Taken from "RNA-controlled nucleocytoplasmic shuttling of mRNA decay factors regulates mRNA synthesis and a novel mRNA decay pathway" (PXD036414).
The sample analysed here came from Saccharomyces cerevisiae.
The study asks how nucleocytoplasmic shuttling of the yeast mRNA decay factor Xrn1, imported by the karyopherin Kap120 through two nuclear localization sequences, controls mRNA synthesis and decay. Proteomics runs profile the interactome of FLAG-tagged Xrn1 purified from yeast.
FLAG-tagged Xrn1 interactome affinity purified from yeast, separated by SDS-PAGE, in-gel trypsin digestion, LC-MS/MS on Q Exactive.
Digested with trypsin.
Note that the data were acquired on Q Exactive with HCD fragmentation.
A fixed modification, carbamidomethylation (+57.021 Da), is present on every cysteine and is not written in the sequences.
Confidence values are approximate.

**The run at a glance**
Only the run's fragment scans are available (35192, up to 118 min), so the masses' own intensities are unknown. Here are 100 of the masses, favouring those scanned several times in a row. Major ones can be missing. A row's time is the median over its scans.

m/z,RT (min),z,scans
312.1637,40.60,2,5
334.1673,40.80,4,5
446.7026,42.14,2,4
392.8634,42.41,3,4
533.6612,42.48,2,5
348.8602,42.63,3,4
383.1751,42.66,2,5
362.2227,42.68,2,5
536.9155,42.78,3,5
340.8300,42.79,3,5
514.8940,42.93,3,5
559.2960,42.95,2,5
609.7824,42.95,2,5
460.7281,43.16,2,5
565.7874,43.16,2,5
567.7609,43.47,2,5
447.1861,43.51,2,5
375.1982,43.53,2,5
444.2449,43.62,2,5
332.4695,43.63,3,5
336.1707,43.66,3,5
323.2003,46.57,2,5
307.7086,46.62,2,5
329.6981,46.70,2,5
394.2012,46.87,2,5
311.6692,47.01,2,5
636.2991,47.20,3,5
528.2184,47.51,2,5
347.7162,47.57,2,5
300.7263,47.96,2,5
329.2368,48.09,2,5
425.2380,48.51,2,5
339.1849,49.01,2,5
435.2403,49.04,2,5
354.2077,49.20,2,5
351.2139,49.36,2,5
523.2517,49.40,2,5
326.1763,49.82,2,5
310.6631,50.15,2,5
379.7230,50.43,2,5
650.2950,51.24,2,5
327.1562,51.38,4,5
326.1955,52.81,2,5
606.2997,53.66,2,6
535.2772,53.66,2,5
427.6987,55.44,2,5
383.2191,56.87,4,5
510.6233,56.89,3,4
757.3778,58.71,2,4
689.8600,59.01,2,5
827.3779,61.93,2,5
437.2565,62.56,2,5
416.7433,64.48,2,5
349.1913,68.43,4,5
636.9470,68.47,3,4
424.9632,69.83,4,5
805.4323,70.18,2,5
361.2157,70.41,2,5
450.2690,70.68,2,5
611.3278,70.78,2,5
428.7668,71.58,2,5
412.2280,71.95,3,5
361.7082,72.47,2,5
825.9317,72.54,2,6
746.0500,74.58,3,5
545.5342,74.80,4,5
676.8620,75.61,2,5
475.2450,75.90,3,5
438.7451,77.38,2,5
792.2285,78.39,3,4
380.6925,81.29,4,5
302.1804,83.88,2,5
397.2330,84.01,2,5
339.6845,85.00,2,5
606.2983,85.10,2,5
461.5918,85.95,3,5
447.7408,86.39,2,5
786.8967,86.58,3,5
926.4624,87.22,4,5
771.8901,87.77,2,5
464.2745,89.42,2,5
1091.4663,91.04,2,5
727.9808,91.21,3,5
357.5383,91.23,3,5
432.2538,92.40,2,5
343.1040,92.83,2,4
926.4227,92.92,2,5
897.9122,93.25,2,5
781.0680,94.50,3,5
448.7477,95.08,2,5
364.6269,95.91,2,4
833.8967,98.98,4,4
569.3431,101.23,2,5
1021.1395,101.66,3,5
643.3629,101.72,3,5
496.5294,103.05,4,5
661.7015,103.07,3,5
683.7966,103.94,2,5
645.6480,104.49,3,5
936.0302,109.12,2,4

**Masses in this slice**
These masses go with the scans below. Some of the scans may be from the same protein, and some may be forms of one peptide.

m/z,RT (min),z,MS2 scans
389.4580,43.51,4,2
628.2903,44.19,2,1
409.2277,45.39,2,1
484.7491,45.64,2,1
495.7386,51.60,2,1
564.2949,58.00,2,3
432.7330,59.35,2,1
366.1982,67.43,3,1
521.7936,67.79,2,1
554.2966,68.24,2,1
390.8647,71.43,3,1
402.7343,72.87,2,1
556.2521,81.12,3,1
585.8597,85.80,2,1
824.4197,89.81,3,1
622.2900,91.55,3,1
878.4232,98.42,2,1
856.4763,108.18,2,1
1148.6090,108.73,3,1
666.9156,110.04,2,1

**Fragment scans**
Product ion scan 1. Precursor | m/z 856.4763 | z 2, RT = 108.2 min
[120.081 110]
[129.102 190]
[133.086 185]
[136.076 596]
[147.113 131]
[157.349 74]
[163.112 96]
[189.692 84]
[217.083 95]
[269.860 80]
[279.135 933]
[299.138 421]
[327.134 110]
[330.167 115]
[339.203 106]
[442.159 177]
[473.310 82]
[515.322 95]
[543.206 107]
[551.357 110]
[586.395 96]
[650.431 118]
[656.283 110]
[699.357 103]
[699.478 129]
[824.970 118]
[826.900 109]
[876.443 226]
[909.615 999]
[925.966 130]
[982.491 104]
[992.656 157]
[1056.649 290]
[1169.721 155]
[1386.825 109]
Identified fragments: y1+ +K at 147.11, y4+ +NVL at 473.31, y5+ +L at 586.40, y6+ +L at 699.48, y8+ +PL at 909.62, y9+ +M[+15.9949] at 1056.65, y10+ +L at 1169.72, b2+ +YY at 327.13, b3+ +D at 442.16, b4+ +T at 543.21, b5+ +L at 656.28, y1-H2O+ at 129.10, y9-CH4SO+ at 992.66, a2+ at 299.14, int DT at 217.08, int DTL at 330.17, int PLLLN at 551.36, immonium Y at 136.08
Peptide candidates: {"YYDTLM[+15.9949]PLLLNVLK": "90%"}
From: Importin subunit beta-3 (PSE1, P32337)

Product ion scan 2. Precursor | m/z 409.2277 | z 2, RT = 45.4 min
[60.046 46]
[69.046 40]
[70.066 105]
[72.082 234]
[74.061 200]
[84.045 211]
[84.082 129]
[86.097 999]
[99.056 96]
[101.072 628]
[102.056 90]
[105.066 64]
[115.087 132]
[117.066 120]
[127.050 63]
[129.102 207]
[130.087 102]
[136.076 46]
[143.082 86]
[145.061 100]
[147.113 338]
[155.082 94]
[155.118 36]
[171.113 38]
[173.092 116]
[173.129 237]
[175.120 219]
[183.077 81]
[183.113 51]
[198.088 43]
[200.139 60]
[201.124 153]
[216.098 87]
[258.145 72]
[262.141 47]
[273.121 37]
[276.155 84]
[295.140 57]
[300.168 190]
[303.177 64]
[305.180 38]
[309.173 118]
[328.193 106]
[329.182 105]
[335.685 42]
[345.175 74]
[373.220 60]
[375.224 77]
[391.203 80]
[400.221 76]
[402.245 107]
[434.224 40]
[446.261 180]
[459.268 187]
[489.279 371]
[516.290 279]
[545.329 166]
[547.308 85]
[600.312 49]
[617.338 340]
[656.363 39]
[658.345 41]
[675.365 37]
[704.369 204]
Identified fragments: y1+ +R at 175.12, y2+ +Q at 303.18, y3+ +V at 402.25, y4+ +S at 489.28, y5+ +Q at 617.34, y5++ at 309.17, y6+ +S at 704.37, b2+ +LS at 201.12, b3+ +Q at 329.18, y5-NH3+ at 600.31, y5-H2O++ at 300.17, b2-H2O+ at 183.11, a2+ at 173.13, precursor-H2O++ at 400.22, int SQ-H2O at 198.09, int SQ at 216.10, immonium S at 60.05, immonium V at 72.08, immonium Q-NH3 at 84.05, immonium L/I at 86.10, immonium Q at 101.07
Peptide candidates: {"LSQSVQR": "90%"}
From: Protein BFR2 (BFR2, Q06631)

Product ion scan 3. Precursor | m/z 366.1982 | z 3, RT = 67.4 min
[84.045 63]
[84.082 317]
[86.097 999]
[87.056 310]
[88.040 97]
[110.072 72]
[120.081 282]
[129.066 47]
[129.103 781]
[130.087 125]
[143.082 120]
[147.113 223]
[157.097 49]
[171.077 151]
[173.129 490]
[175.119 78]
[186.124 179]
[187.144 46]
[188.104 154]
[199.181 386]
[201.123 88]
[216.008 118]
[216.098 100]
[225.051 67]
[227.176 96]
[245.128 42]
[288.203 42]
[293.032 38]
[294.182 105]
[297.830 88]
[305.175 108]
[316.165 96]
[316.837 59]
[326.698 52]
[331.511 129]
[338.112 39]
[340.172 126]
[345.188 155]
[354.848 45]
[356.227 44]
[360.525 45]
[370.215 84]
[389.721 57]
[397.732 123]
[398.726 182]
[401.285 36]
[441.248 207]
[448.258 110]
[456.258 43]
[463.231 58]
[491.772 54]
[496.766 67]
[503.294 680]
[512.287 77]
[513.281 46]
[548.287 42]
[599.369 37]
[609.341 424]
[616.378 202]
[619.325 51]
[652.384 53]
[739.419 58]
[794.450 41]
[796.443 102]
Identified fragments: y1+ +K at 147.11, y2+ +F at 294.18, y4+ +FA at 512.29, y5+ +P at 609.34, y5++ at 305.18, y7+ +GK at 794.45, y7++ at 397.73, y8++ +S at 441.25, y9++ +T at 491.77, b2+ +NT at 216.10, y1-H2O+ at 129.10, y1-NH3+ at 130.09, a1+ at 87.06, a2+ at 188.10, precursor-NH3+++ at 360.53, int PFA at 316.17, int PFAF at 463.23, immonium K-NH3 at 84.08, immonium F at 120.08
Peptide candidates: {"NTSGKPFAFK": "99%"}
From: Peptidyl-prolyl cis-trans isomerase (FPR3, P38911)

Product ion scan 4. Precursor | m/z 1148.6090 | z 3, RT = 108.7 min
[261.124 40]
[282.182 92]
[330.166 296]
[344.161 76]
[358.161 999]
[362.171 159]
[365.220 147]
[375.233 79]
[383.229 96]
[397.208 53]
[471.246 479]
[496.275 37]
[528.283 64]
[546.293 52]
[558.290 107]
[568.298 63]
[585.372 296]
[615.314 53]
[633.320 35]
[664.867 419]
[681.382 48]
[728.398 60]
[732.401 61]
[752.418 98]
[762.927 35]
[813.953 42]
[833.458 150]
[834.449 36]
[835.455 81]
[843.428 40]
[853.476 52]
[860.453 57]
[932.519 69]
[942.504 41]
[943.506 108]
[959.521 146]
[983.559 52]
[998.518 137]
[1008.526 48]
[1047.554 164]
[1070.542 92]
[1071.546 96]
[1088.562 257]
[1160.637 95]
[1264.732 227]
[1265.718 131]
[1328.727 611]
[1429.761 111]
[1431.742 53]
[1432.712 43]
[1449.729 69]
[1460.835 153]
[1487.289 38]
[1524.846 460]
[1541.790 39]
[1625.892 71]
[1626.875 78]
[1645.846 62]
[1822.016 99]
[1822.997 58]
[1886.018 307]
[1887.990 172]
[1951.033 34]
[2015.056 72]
Identified fragments: y3+ +TVR at 375.23, y5+ +PI at 585.37, y6+ +M[+15.9949] at 732.40, y7+ +T at 833.46, y8+ +V at 932.52, y9+ +D at 1047.55, y10+ +I at 1160.64, y12+ +PA at 1328.73, y12++ at 664.87, y14+ +PV at 1524.85, y14++ at 762.93, y15+ +T at 1625.89, y17+ +PY at 1886.02, y17++ at 943.51, y18+ +E at 2015.06, y27++ at 1487.29, b3+ +[+42.0106]-SDL at 358.16, b4+ +L at 471.25, b5+ +P at 568.30, b6+ +L at 681.38, b7+ +A at 752.42, b8+ +T at 853.48, b13+ at 1429.76, y9-CH4SO+ at 983.56, y12-CH4SO+ at 1264.73, y17-CH4SO+ at 1822.02, b8-H2O+ at 835.46, b9-H2O+ at 998.52, a3+ at 330.17, int PY at 261.12, int PLA at 282.18, int PYT-H2O at 344.16, int PYT at 362.17, int PVPA at 365.22, int PLAT at 383.23, int PAID at 397.21, int PAIDV at 496.28, int PLATY at 546.29, int PYTPV at 558.29
Peptide candidates: {"[+42.0106]-SDLLPLATYSLNVEPYTPVPAIDVTM[+15.9949]PITVR": "99%"}
From: Peptidyl-prolyl cis-trans isomerase (FPR3, P38911)

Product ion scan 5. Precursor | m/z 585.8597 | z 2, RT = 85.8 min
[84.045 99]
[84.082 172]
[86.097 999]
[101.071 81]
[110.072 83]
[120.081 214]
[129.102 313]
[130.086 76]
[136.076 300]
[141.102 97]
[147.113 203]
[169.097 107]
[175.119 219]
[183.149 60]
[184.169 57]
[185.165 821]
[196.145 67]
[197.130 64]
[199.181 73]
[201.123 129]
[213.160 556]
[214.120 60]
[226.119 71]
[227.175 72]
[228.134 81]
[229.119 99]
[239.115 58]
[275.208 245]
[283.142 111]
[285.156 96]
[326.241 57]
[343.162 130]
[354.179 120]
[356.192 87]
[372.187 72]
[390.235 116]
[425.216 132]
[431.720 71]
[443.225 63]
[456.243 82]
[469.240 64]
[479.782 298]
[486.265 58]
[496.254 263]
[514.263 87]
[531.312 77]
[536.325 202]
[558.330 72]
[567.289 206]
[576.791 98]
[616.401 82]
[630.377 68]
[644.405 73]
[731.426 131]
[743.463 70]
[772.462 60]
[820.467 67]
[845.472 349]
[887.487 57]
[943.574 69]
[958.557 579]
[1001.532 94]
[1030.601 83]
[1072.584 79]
Identified fragments: y1+ +K at 147.11, y2+ +K at 275.21, y3+ +D at 390.24, y5+ +LI at 616.40, y6+ +D at 731.43, y7+ +N at 845.47, y8+ +L at 958.56, y8++ at 479.78, y9++ +L at 536.33, b2+ +VL at 213.16, b3+ +L at 326.24, y1-H2O+ at 129.10, y1-NH3+ at 130.09, a2+ at 185.17, int LL-CO at 199.18, int DL-CO at 201.12, int LL at 227.18, int LN at 228.13, int DL at 229.12, int LND at 343.16, int LLND at 456.24, immonium K-NH3 at 84.08, immonium L/I at 86.10
Peptide candidates: {"VLLNDLIDKK": "99%"}
From: Protein BFR2 (BFR2, Q06631)

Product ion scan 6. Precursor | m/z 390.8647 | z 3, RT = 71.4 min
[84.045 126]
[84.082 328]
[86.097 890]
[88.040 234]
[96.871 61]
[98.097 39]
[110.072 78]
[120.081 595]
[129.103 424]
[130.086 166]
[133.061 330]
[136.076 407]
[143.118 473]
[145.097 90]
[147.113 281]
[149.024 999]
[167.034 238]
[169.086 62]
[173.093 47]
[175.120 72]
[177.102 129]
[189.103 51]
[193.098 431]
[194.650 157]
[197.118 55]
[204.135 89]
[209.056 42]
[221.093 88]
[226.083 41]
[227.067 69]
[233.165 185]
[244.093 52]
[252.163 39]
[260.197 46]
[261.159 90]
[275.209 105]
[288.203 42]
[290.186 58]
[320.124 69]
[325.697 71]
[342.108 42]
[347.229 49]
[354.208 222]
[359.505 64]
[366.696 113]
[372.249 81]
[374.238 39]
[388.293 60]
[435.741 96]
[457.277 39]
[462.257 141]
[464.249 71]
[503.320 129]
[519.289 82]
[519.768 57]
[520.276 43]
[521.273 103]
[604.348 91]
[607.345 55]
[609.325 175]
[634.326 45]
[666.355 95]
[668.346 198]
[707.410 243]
Identified fragments: y1+ +K at 147.11, y2+ +K at 275.21, y3+ +I at 388.29, y3++ at 194.65, y4+ +D at 503.32, y4++ at 252.16, y5++ +F at 325.70, y6+ +G at 707.41, y6++ at 354.21, y7++ +Y at 435.74, y8++ +G at 464.25, b2+ +DQ at 244.09, y1-H2O+ at 129.10, y1-NH3+ at 130.09, y9-NH3++ at 519.77, b2-H2O+ at 226.08, b2-NH3+ at 227.07, a1+ at 88.04, int GFD at 320.12, immonium Q-NH3 at 84.05, immonium K-NH3 at 84.08, immonium L/I at 86.10, immonium F at 120.08, immonium Y at 136.08
Peptide candidates: {"DQGYGFDIKK": "99%"}
From: Ribosome biogenesis protein ENP2 (ENP2, P48234)

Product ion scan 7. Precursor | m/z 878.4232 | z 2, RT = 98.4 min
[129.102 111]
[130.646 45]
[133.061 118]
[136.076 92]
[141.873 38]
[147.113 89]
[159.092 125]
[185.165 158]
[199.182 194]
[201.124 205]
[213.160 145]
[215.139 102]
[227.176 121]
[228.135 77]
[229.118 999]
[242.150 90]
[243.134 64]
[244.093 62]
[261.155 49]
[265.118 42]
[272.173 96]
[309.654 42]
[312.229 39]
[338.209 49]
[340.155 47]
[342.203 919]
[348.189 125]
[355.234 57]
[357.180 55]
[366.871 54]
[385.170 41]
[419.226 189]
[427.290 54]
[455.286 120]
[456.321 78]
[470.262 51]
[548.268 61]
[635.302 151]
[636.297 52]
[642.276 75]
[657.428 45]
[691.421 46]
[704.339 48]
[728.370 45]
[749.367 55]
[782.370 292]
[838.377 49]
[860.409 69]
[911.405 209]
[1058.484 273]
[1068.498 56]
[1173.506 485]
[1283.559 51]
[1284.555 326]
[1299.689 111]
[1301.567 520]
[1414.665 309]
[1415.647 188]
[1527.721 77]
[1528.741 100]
Identified fragments: y1+ +K at 147.11, y2+ +N at 261.16, y3+ +S at 348.19, y4+ +A at 419.23, y5+ +E at 548.27, y6+ +S at 635.30, y7+ +F at 782.37, y8+ +E at 911.41, y9+ +F at 1058.48, y10+ +D at 1173.51, y11+ +Q at 1301.57, y12+ +I at 1414.67, y13+ +L at 1527.72, b2+ +VE at 229.12, b3+ +L at 342.20, b4+ +I at 455.29, y1-H2O+ at 129.10, y11-H2O+ at 1283.56, y11-H2O++ at 642.28, a2+ at 201.12, a4+ at 427.29, int LI-CO at 199.18, int EL-CO at 215.14, int LI at 227.18, int IQ at 242.15, int EL at 243.13, int QD at 244.09, int LIQ at 355.23, int IQD at 357.18, int LIQD at 470.26
Peptide candidates: {"VELIQDFEFSEASNK": "99%"}
From: Ribosome biogenesis protein ENP2 (ENP2, P48234)

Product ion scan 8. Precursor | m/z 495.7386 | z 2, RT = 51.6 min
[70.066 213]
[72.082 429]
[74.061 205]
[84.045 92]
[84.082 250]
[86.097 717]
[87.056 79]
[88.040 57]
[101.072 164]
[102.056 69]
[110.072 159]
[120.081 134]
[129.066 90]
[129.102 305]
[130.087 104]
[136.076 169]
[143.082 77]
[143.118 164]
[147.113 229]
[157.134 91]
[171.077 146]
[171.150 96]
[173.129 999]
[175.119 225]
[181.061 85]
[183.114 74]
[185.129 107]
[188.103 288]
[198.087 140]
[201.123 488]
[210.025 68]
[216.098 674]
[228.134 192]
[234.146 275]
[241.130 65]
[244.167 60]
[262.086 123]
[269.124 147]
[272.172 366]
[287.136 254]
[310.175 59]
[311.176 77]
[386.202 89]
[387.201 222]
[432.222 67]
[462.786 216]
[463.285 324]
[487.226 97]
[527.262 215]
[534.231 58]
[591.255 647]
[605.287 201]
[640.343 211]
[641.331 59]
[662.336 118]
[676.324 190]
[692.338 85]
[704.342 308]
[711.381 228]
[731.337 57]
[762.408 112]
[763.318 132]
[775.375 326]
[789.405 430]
Identified fragments: y1+ +R at 175.12, y3+ +PD at 387.20, y4+ +M[+15.9949] at 534.23, y5+ +G at 591.26, y6+ +I at 704.34, y7+ +A at 775.38, b2+ +NT at 216.10, b3+ +A at 287.14, y5-CH4SO+ at 527.26, y6-CH4SO+ at 640.34, y7-CH4SO+ at 711.38, b2-H2O+ at 198.09, b3-H2O+ at 269.12, a1+ at 87.06, a2+ at 188.10, precursor-NH3++ at 487.23, immonium P at 70.07, immonium T at 74.06, immonium L/I at 86.10, immonium D at 88.04
Peptide candidates: {"NTAIGM[+15.9949]PDR": "99%"}
From: Probable ATP-dependent RNA helicase DHR2 (DHR2, P36009)

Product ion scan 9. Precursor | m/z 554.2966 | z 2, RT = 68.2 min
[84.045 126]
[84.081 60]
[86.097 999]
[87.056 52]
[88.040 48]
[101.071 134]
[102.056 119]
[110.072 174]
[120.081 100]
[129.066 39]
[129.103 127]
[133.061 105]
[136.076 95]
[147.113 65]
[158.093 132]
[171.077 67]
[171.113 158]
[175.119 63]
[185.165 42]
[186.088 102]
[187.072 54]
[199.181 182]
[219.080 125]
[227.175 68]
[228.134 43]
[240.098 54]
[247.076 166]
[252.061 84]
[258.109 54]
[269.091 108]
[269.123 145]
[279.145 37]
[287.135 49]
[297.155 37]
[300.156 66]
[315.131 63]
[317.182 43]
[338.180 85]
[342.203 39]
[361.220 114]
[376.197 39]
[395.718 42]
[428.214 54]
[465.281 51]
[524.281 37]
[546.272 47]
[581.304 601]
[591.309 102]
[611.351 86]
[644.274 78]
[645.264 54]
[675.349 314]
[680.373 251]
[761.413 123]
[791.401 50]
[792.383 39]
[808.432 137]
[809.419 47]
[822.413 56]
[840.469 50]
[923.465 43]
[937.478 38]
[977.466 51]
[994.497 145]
Identified fragments: y1+ +R at 175.12, y3+ +SV at 361.22, y4+ +Y at 524.28, y5+ +G at 581.30, y6+ +V at 680.37, y7+ +Q at 808.43, y8+ +E at 937.48, y9+ +G at 994.50, b2+ +LG at 171.11, b3+ +E at 300.16, b4+ +Q at 428.21, y1-NH3+ at 158.09, y7-NH3+ at 791.40, y7-H2O++ at 395.72, y9-NH3+ at 977.47, int GE at 187.07, int QV at 228.13, int EQ-H2O at 240.10, int EQ at 258.11, int GEQ at 315.13, immonium E-H2O at 84.05, immonium L/I at 86.10, immonium Q at 101.07, immonium E at 102.06, immonium Y at 136.08
Peptide candidates: {"LGEQVGYSVR": "99%"}
From: Probable ATP-dependent RNA helicase DHR2 (DHR2, P36009)

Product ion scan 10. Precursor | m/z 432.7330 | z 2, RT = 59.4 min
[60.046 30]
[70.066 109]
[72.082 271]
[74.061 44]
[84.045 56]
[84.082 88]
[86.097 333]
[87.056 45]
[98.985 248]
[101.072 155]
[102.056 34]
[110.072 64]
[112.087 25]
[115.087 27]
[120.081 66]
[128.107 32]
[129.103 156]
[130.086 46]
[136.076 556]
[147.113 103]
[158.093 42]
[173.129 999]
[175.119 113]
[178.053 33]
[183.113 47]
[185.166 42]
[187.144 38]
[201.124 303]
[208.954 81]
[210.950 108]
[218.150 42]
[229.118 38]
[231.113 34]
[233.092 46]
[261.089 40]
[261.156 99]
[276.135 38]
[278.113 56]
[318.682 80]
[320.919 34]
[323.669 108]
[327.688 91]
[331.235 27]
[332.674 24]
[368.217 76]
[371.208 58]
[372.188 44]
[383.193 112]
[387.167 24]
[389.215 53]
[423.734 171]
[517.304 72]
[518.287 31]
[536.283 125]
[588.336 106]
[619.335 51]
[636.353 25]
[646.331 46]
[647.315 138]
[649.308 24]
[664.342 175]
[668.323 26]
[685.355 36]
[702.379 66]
Identified fragments: y1+ +K at 147.11, y2+ +N at 261.16, y3+ +Q at 389.22, y4+ +F at 536.28, y5+ +Q at 664.34, y5++ at 332.67, b2+ +SI at 201.12, y1-H2O+ at 129.10, y1-NH3+ at 130.09, y3-NH3+ at 372.19, y5-NH3+ at 647.32, b2-H2O+ at 183.11, a1+ at 60.05, a2+ at 173.13, int QF at 276.14, immonium Q-NH3 at 84.05, immonium K-NH3 at 84.08, immonium L/I at 86.10, immonium N at 87.06, immonium Q at 101.07, immonium F at 120.08
Peptide candidates: {"SIQFQNK": "99%"}
From: Ribosome biogenesis protein ENP2 (ENP2, P48234)

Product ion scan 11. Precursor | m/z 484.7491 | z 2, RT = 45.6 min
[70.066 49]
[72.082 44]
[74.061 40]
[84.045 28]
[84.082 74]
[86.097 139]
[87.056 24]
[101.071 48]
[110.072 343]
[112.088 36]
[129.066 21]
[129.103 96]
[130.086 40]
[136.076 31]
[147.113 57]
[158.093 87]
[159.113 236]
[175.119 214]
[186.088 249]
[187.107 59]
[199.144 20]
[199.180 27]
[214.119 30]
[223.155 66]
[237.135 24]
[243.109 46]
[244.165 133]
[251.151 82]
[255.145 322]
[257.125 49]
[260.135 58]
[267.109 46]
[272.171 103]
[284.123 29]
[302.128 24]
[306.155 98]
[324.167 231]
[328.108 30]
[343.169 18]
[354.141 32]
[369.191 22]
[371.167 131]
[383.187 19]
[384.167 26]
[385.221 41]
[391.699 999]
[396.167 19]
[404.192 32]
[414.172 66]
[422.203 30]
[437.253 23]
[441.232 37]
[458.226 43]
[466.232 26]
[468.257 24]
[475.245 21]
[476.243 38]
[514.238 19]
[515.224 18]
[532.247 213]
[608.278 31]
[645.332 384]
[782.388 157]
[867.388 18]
Identified fragments: y1+ +R at 175.12, y3+ +ND at 404.19, y4+ +Q at 532.25, y5+ +L at 645.33, y6+ +H at 782.39, y6++ at 391.70, y7++ +V at 441.23, b2+ +SV at 187.11, b3+ +H at 324.17, b4+ +L at 437.25, y1-NH3+ at 158.09, y4-H2O+ at 514.24, y4-NH3+ at 515.22, y6-NH3++ at 383.19, b3-H2O+ at 306.16, a2+ at 159.11, int HL-CO at 223.16, int VH at 237.14, int QN at 243.11, int HL at 251.15, immonium V at 72.08, immonium Q-NH3 at 84.05, immonium L/I at 86.10, immonium N at 87.06, immonium Q at 101.07, immonium H at 110.07, immonium R-NH3 at 112.09
Peptide candidates: {"SVHLQNDR": "99%"}
From: Ribosome biogenesis protein ENP2 (ENP2, P48234)

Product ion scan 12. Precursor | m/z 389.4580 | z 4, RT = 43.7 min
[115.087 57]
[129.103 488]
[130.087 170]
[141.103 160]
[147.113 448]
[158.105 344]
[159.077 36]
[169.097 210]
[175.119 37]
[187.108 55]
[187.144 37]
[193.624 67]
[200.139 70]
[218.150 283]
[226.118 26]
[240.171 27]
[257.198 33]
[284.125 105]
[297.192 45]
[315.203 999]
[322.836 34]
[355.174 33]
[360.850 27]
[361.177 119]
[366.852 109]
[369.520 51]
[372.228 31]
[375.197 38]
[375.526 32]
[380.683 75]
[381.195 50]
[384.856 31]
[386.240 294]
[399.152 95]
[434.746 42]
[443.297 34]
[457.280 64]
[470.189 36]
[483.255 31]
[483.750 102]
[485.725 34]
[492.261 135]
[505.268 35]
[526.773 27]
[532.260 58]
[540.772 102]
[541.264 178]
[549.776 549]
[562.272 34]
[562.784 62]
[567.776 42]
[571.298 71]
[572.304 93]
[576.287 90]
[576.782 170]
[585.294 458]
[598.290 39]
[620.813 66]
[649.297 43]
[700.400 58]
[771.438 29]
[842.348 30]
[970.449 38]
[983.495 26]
Identified fragments: y1+ +K at 147.11, y2+ +A at 218.15, y3+ +P at 315.20, y3++ at 158.11, y4+ +A at 386.24, y4++ at 193.62, y5+ +A at 457.28, b2+ +KK at 257.20, b2++ at 129.10, b3+ +D at 372.23, b5+ +EA at 572.30, b6+ +K at 700.40, b8++ +PA at 434.75, b9++ +D at 492.26, b10++ +D at 549.78, b10+++ at 366.85, b11++ +A at 585.29, b12++ +A at 620.81, y1-NH3+ at 130.09, y2-H2O+ at 200.14, y3-H2O+ at 297.19, b2-NH3+ at 240.17, b4-H2O+ at 483.26, b9-NH3++ at 483.75, b10-H2O++ at 540.77, b10-NH3++ at 541.26, b11-H2O++ at 576.29, b11-NH3++ at 576.78, int PA-CO at 141.10, int PA at 169.10, int PAD at 284.13, int PADD at 399.15, int PADDA at 470.19
Peptide candidates: {"KKDEAKPADDAAPAK": "99%"}
From: Elongation factor 1-gamma 2 (TEF4, P36008)

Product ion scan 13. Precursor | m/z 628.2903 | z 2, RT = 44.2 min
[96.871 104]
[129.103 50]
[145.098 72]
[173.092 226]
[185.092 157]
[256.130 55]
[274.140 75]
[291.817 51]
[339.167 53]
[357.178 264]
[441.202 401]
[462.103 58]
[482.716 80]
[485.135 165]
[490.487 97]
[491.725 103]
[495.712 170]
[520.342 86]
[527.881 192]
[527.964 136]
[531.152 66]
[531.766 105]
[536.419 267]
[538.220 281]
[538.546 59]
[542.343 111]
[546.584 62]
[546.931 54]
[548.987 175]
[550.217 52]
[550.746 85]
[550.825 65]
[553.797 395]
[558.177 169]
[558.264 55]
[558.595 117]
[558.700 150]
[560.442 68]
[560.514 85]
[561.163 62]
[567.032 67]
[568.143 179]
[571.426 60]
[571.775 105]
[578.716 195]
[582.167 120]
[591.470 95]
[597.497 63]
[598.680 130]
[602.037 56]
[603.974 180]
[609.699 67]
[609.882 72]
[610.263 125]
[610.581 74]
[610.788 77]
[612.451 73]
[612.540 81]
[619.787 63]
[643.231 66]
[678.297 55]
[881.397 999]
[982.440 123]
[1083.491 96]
Identified fragments: y9+ at 881.40, y9++ at 441.20, y10+ +T at 982.44, y10++ at 491.73, y11+ +T at 1083.49, b2+ +TA at 173.09, b3+ +T at 274.14, y10-H2O++ at 482.72, b3-H2O+ at 256.13, b4-H2O+ at 357.18, a2+ at 145.10
Peptide candidates: {"TATTPSSSSSSSR": "90%"}
From: Serine/threonine-protein phosphatase 2A 56 kDa regulatory subunit delta isoform (RTS1, P38903)

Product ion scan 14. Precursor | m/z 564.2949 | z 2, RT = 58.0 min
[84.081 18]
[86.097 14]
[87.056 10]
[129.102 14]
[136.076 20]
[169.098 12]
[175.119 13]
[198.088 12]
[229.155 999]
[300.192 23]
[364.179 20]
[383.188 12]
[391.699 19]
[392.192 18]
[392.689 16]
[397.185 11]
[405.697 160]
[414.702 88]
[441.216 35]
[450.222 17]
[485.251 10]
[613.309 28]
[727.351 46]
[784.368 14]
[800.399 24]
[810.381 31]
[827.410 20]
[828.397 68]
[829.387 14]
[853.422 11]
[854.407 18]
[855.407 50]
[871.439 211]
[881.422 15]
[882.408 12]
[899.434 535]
Identified fragments: -
Peptide candidates: unassigned

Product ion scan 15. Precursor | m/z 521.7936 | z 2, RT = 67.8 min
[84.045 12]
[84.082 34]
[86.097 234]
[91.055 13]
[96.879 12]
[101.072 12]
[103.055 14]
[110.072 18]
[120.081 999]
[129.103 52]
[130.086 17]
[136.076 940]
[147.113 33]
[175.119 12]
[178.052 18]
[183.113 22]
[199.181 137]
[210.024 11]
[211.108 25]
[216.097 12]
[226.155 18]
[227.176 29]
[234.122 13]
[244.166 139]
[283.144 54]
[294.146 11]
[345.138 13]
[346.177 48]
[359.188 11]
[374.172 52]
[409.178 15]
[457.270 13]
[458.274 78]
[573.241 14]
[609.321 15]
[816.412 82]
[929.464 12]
Identified fragments: y1+ +K at 147.11, y2+ +P at 244.17, y7+ at 816.41, b2+ +II at 227.18, y1-H2O+ at 129.10, y1-NH3+ at 130.09, y2-H2O+ at 226.16, a2+ at 199.18, int TNE at 345.14, immonium E-H2O at 84.05, immonium K-NH3 at 84.08, immonium L/I at 86.10
Peptide candidates: {"IITNEIDPK": "99%"}
From: Poly(A) RNA polymerase protein 2 (PAP2, P53632)

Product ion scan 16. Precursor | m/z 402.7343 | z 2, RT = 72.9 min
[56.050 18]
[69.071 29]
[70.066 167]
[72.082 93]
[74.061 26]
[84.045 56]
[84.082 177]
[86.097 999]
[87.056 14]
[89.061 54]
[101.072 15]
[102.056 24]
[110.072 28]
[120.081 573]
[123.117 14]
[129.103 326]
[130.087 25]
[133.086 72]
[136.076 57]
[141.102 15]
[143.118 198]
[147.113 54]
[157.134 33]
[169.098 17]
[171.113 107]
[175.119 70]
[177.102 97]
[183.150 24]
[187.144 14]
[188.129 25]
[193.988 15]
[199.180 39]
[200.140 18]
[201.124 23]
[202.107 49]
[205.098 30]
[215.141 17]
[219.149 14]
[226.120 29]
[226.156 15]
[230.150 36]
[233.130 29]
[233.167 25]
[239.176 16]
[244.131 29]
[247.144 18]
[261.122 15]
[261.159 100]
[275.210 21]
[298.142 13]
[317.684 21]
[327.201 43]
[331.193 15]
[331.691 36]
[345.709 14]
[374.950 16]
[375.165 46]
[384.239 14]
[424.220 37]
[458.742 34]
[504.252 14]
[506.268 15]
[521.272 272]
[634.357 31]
Identified fragments: y1+ +K at 147.11, y2+ +N at 261.16, y3+ +Y at 424.22, y4+ +P at 521.27, y5+ +I at 634.36, y5++ at 317.68, b2+ +GL at 171.11, y1-H2O+ at 129.10, y1-NH3+ at 130.09, y2-NH3+ at 244.13, a2+ at 143.12, int PY-CO at 233.13, int PY at 261.12, int PYN at 375.17, immonium P at 70.07, immonium K-NH3 at 84.08, immonium L/I at 86.10, immonium N at 87.06, immonium Y at 136.08
Peptide candidates: {"GLIPYNK": "99%"}
From: Elongation factor 1-gamma 2 (TEF4, P36008)

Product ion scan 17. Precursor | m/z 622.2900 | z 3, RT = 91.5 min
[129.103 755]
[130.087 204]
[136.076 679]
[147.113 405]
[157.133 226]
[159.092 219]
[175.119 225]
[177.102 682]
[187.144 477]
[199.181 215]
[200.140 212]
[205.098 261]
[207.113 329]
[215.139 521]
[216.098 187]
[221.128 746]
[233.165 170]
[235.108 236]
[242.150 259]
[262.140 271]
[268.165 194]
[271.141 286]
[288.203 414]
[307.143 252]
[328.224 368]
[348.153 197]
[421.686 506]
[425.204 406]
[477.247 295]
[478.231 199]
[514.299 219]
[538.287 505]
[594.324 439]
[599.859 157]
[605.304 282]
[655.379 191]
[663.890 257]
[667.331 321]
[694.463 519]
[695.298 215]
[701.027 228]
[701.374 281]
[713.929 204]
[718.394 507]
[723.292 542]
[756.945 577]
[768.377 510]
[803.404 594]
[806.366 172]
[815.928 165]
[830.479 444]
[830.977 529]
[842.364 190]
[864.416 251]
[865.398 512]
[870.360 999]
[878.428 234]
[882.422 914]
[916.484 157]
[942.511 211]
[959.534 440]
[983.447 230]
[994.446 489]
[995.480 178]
Identified fragments: y1+ +K at 147.11, y2+ +D at 262.14, y3+ +Y at 425.20, y4+ +L at 538.29, y5+ +E at 667.33, y6+ +T at 768.38, y7+ +N at 882.42, b2+ +AY at 235.11, b6+ at 723.29, b7+ +F at 870.36, b8+ +I at 983.45, y1-H2O+ at 129.10, y1-NH3+ at 130.09, y7-H2O+ at 864.42, y7-NH3+ at 865.40, b7-CH4SO+ at 806.37, a2+ at 207.11, a6+ at 695.30, a7+ at 842.36, immonium Y at 136.08
Peptide candidates: {"AYM[+15.9949]HGFFINTELYDK": "99%"}
From: Ribosome biogenesis protein ENP2 (ENP2, P48234)

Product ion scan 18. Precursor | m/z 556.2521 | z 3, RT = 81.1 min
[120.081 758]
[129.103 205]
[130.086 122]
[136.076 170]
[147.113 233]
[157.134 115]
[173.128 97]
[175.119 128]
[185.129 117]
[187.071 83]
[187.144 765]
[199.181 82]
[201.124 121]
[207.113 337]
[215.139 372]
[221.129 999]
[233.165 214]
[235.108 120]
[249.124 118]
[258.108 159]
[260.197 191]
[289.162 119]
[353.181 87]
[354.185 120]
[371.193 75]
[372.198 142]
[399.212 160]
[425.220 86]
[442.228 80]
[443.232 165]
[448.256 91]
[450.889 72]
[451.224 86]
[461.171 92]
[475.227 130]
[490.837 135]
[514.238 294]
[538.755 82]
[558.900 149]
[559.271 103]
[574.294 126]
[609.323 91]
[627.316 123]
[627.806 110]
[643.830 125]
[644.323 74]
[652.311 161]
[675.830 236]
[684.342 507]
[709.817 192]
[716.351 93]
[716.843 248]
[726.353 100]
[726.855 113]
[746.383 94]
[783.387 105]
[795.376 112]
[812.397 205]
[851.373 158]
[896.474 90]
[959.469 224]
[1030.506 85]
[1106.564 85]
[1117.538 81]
Identified fragments: y1+ +R at 175.12, y3+ +SH at 399.21, y4+ +D at 514.24, y5+ +I at 627.32, y6+ +G at 684.34, y7+ +Q at 812.40, y8+ +F at 959.47, y9+ +A at 1030.51, y10+ +S at 1117.54, y10++ at 559.27, y12++ +GE at 652.31, y13++ +D at 709.82, b2+ +TF at 249.12, y7-NH3+ at 795.38, a2+ at 221.13, immonium F at 120.08
Peptide candidates: {"TFDGESAFQGIDSHR": "99%"}
From: Protein SOF1 (SOF1, P33750)

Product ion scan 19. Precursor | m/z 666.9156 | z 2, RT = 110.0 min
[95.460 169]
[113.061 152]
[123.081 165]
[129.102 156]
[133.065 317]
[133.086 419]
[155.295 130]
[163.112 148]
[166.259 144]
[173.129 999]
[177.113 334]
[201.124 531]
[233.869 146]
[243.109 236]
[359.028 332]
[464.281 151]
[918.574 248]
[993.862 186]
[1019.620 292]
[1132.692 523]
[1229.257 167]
Identified fragments: y4+ at 464.28, y8+ at 918.57, y9+ +T at 1019.62, y10+ +L at 1132.69, b2+ +TV at 201.12, y1-H2O+ at 129.10, a2+ at 173.13
Peptide candidates: {"TVLTDLILGFLK": "90%"}
From: Probable ATP-dependent RNA helicase DHR2 (DHR2, P36009)

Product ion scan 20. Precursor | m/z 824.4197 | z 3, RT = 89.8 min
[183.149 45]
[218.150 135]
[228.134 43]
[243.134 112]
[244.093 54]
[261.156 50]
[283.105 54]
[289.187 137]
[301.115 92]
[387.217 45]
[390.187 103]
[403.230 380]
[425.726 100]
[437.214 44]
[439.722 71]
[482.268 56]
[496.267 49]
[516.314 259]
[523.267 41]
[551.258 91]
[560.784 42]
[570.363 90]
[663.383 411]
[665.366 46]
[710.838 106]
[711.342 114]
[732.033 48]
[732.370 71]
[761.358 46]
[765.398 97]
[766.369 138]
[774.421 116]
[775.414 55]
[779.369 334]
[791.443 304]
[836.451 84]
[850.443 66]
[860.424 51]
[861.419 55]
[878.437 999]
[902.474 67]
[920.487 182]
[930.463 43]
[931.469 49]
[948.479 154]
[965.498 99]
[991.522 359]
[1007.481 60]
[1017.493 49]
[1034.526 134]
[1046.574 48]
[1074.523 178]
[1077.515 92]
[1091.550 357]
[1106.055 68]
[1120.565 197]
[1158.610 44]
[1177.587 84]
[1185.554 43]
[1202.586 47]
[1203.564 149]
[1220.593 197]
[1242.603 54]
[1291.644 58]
Identified fragments: y8+ at 836.45, y9+ +E at 965.50, y11+ +NY at 1242.60, b8+ at 948.48, b9++ +P at 523.27, b10+ +I at 1158.61, b8-H2O+ at 930.46, b8-NH3+ at 931.47, a8+ at 920.49
Peptide candidates: {"KLNYSVQDPIANYEAPITSGYK": "90%"}
From: Protein BFR2 (BFR2, Q06631)

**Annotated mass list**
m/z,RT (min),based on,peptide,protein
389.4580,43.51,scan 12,KKDEAKPADDAAPAK,TEF4
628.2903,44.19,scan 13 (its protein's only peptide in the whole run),TATTPSSSSSSSR,RTS1 (rests on one peptide)
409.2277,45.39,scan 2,LSQSVQR,BFR2
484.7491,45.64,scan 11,SVHLQNDR,ENP2
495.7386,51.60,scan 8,NTAIGM[+15.9949]PDR,DHR2
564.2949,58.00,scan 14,unlabelled,-
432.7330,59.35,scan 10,SIQFQNK,ENP2
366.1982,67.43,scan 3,NTSGKPFAFK,FPR3
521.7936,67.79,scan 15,IITNEIDPK,PAP2
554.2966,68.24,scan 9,LGEQVGYSVR,DHR2
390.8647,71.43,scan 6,DQGYGFDIKK,ENP2
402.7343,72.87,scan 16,GLIPYNK,TEF4
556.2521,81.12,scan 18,TFDGESAFQGIDSHR,SOF1
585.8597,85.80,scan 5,VLLNDLIDKK,BFR2
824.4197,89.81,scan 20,KLNYSVQDPIANYEAPITSGYK,BFR2
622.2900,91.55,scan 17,AYM[+15.9949]HGFFINTELYDK,ENP2
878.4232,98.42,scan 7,VELIQDFEFSEASNK,ENP2
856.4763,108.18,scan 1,YYDTLM[+15.9949]PLLLNVLK,PSE1
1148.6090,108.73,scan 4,[+42.0106]-SDLLPLATYSLNVEPYTPVPAIDVTM[+15.9949]PITVR,FPR3
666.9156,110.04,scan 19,TVLTDLILGFLK,DHR2

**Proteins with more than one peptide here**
- Scans 2, 5 and 20: 3 peptides of Protein BFR2 (BFR2, Q06631). These scans cover residues 165-171, 416-425 and 463-484 of its 534 residues.
- Scans 3 and 4: 2 peptides of Peptidyl-prolyl cis-trans isomerase (FPR3, P38911). These scans cover residues 2-32 and 344-353 of its 411 residues.
- Scans 6, 7, 10, 11 and 17: 5 peptides of Ribosome biogenesis protein ENP2 (ENP2, P48234). These scans cover residues 47-61, 114-128, 267-276 and 399-413 of its 707 residues.
- Scans 8, 9 and 19: 3 peptides of Probable ATP-dependent RNA helicase DHR2 (DHR2, P36009). These scans cover residues 156-165, 209-220 and 656-664 of its 735 residues.
- Scans 12 and 16: 2 peptides of Elongation factor 1-gamma 2 (TEF4, P36008). These scans cover residues 117-123 and 235-249 of its 412 residues.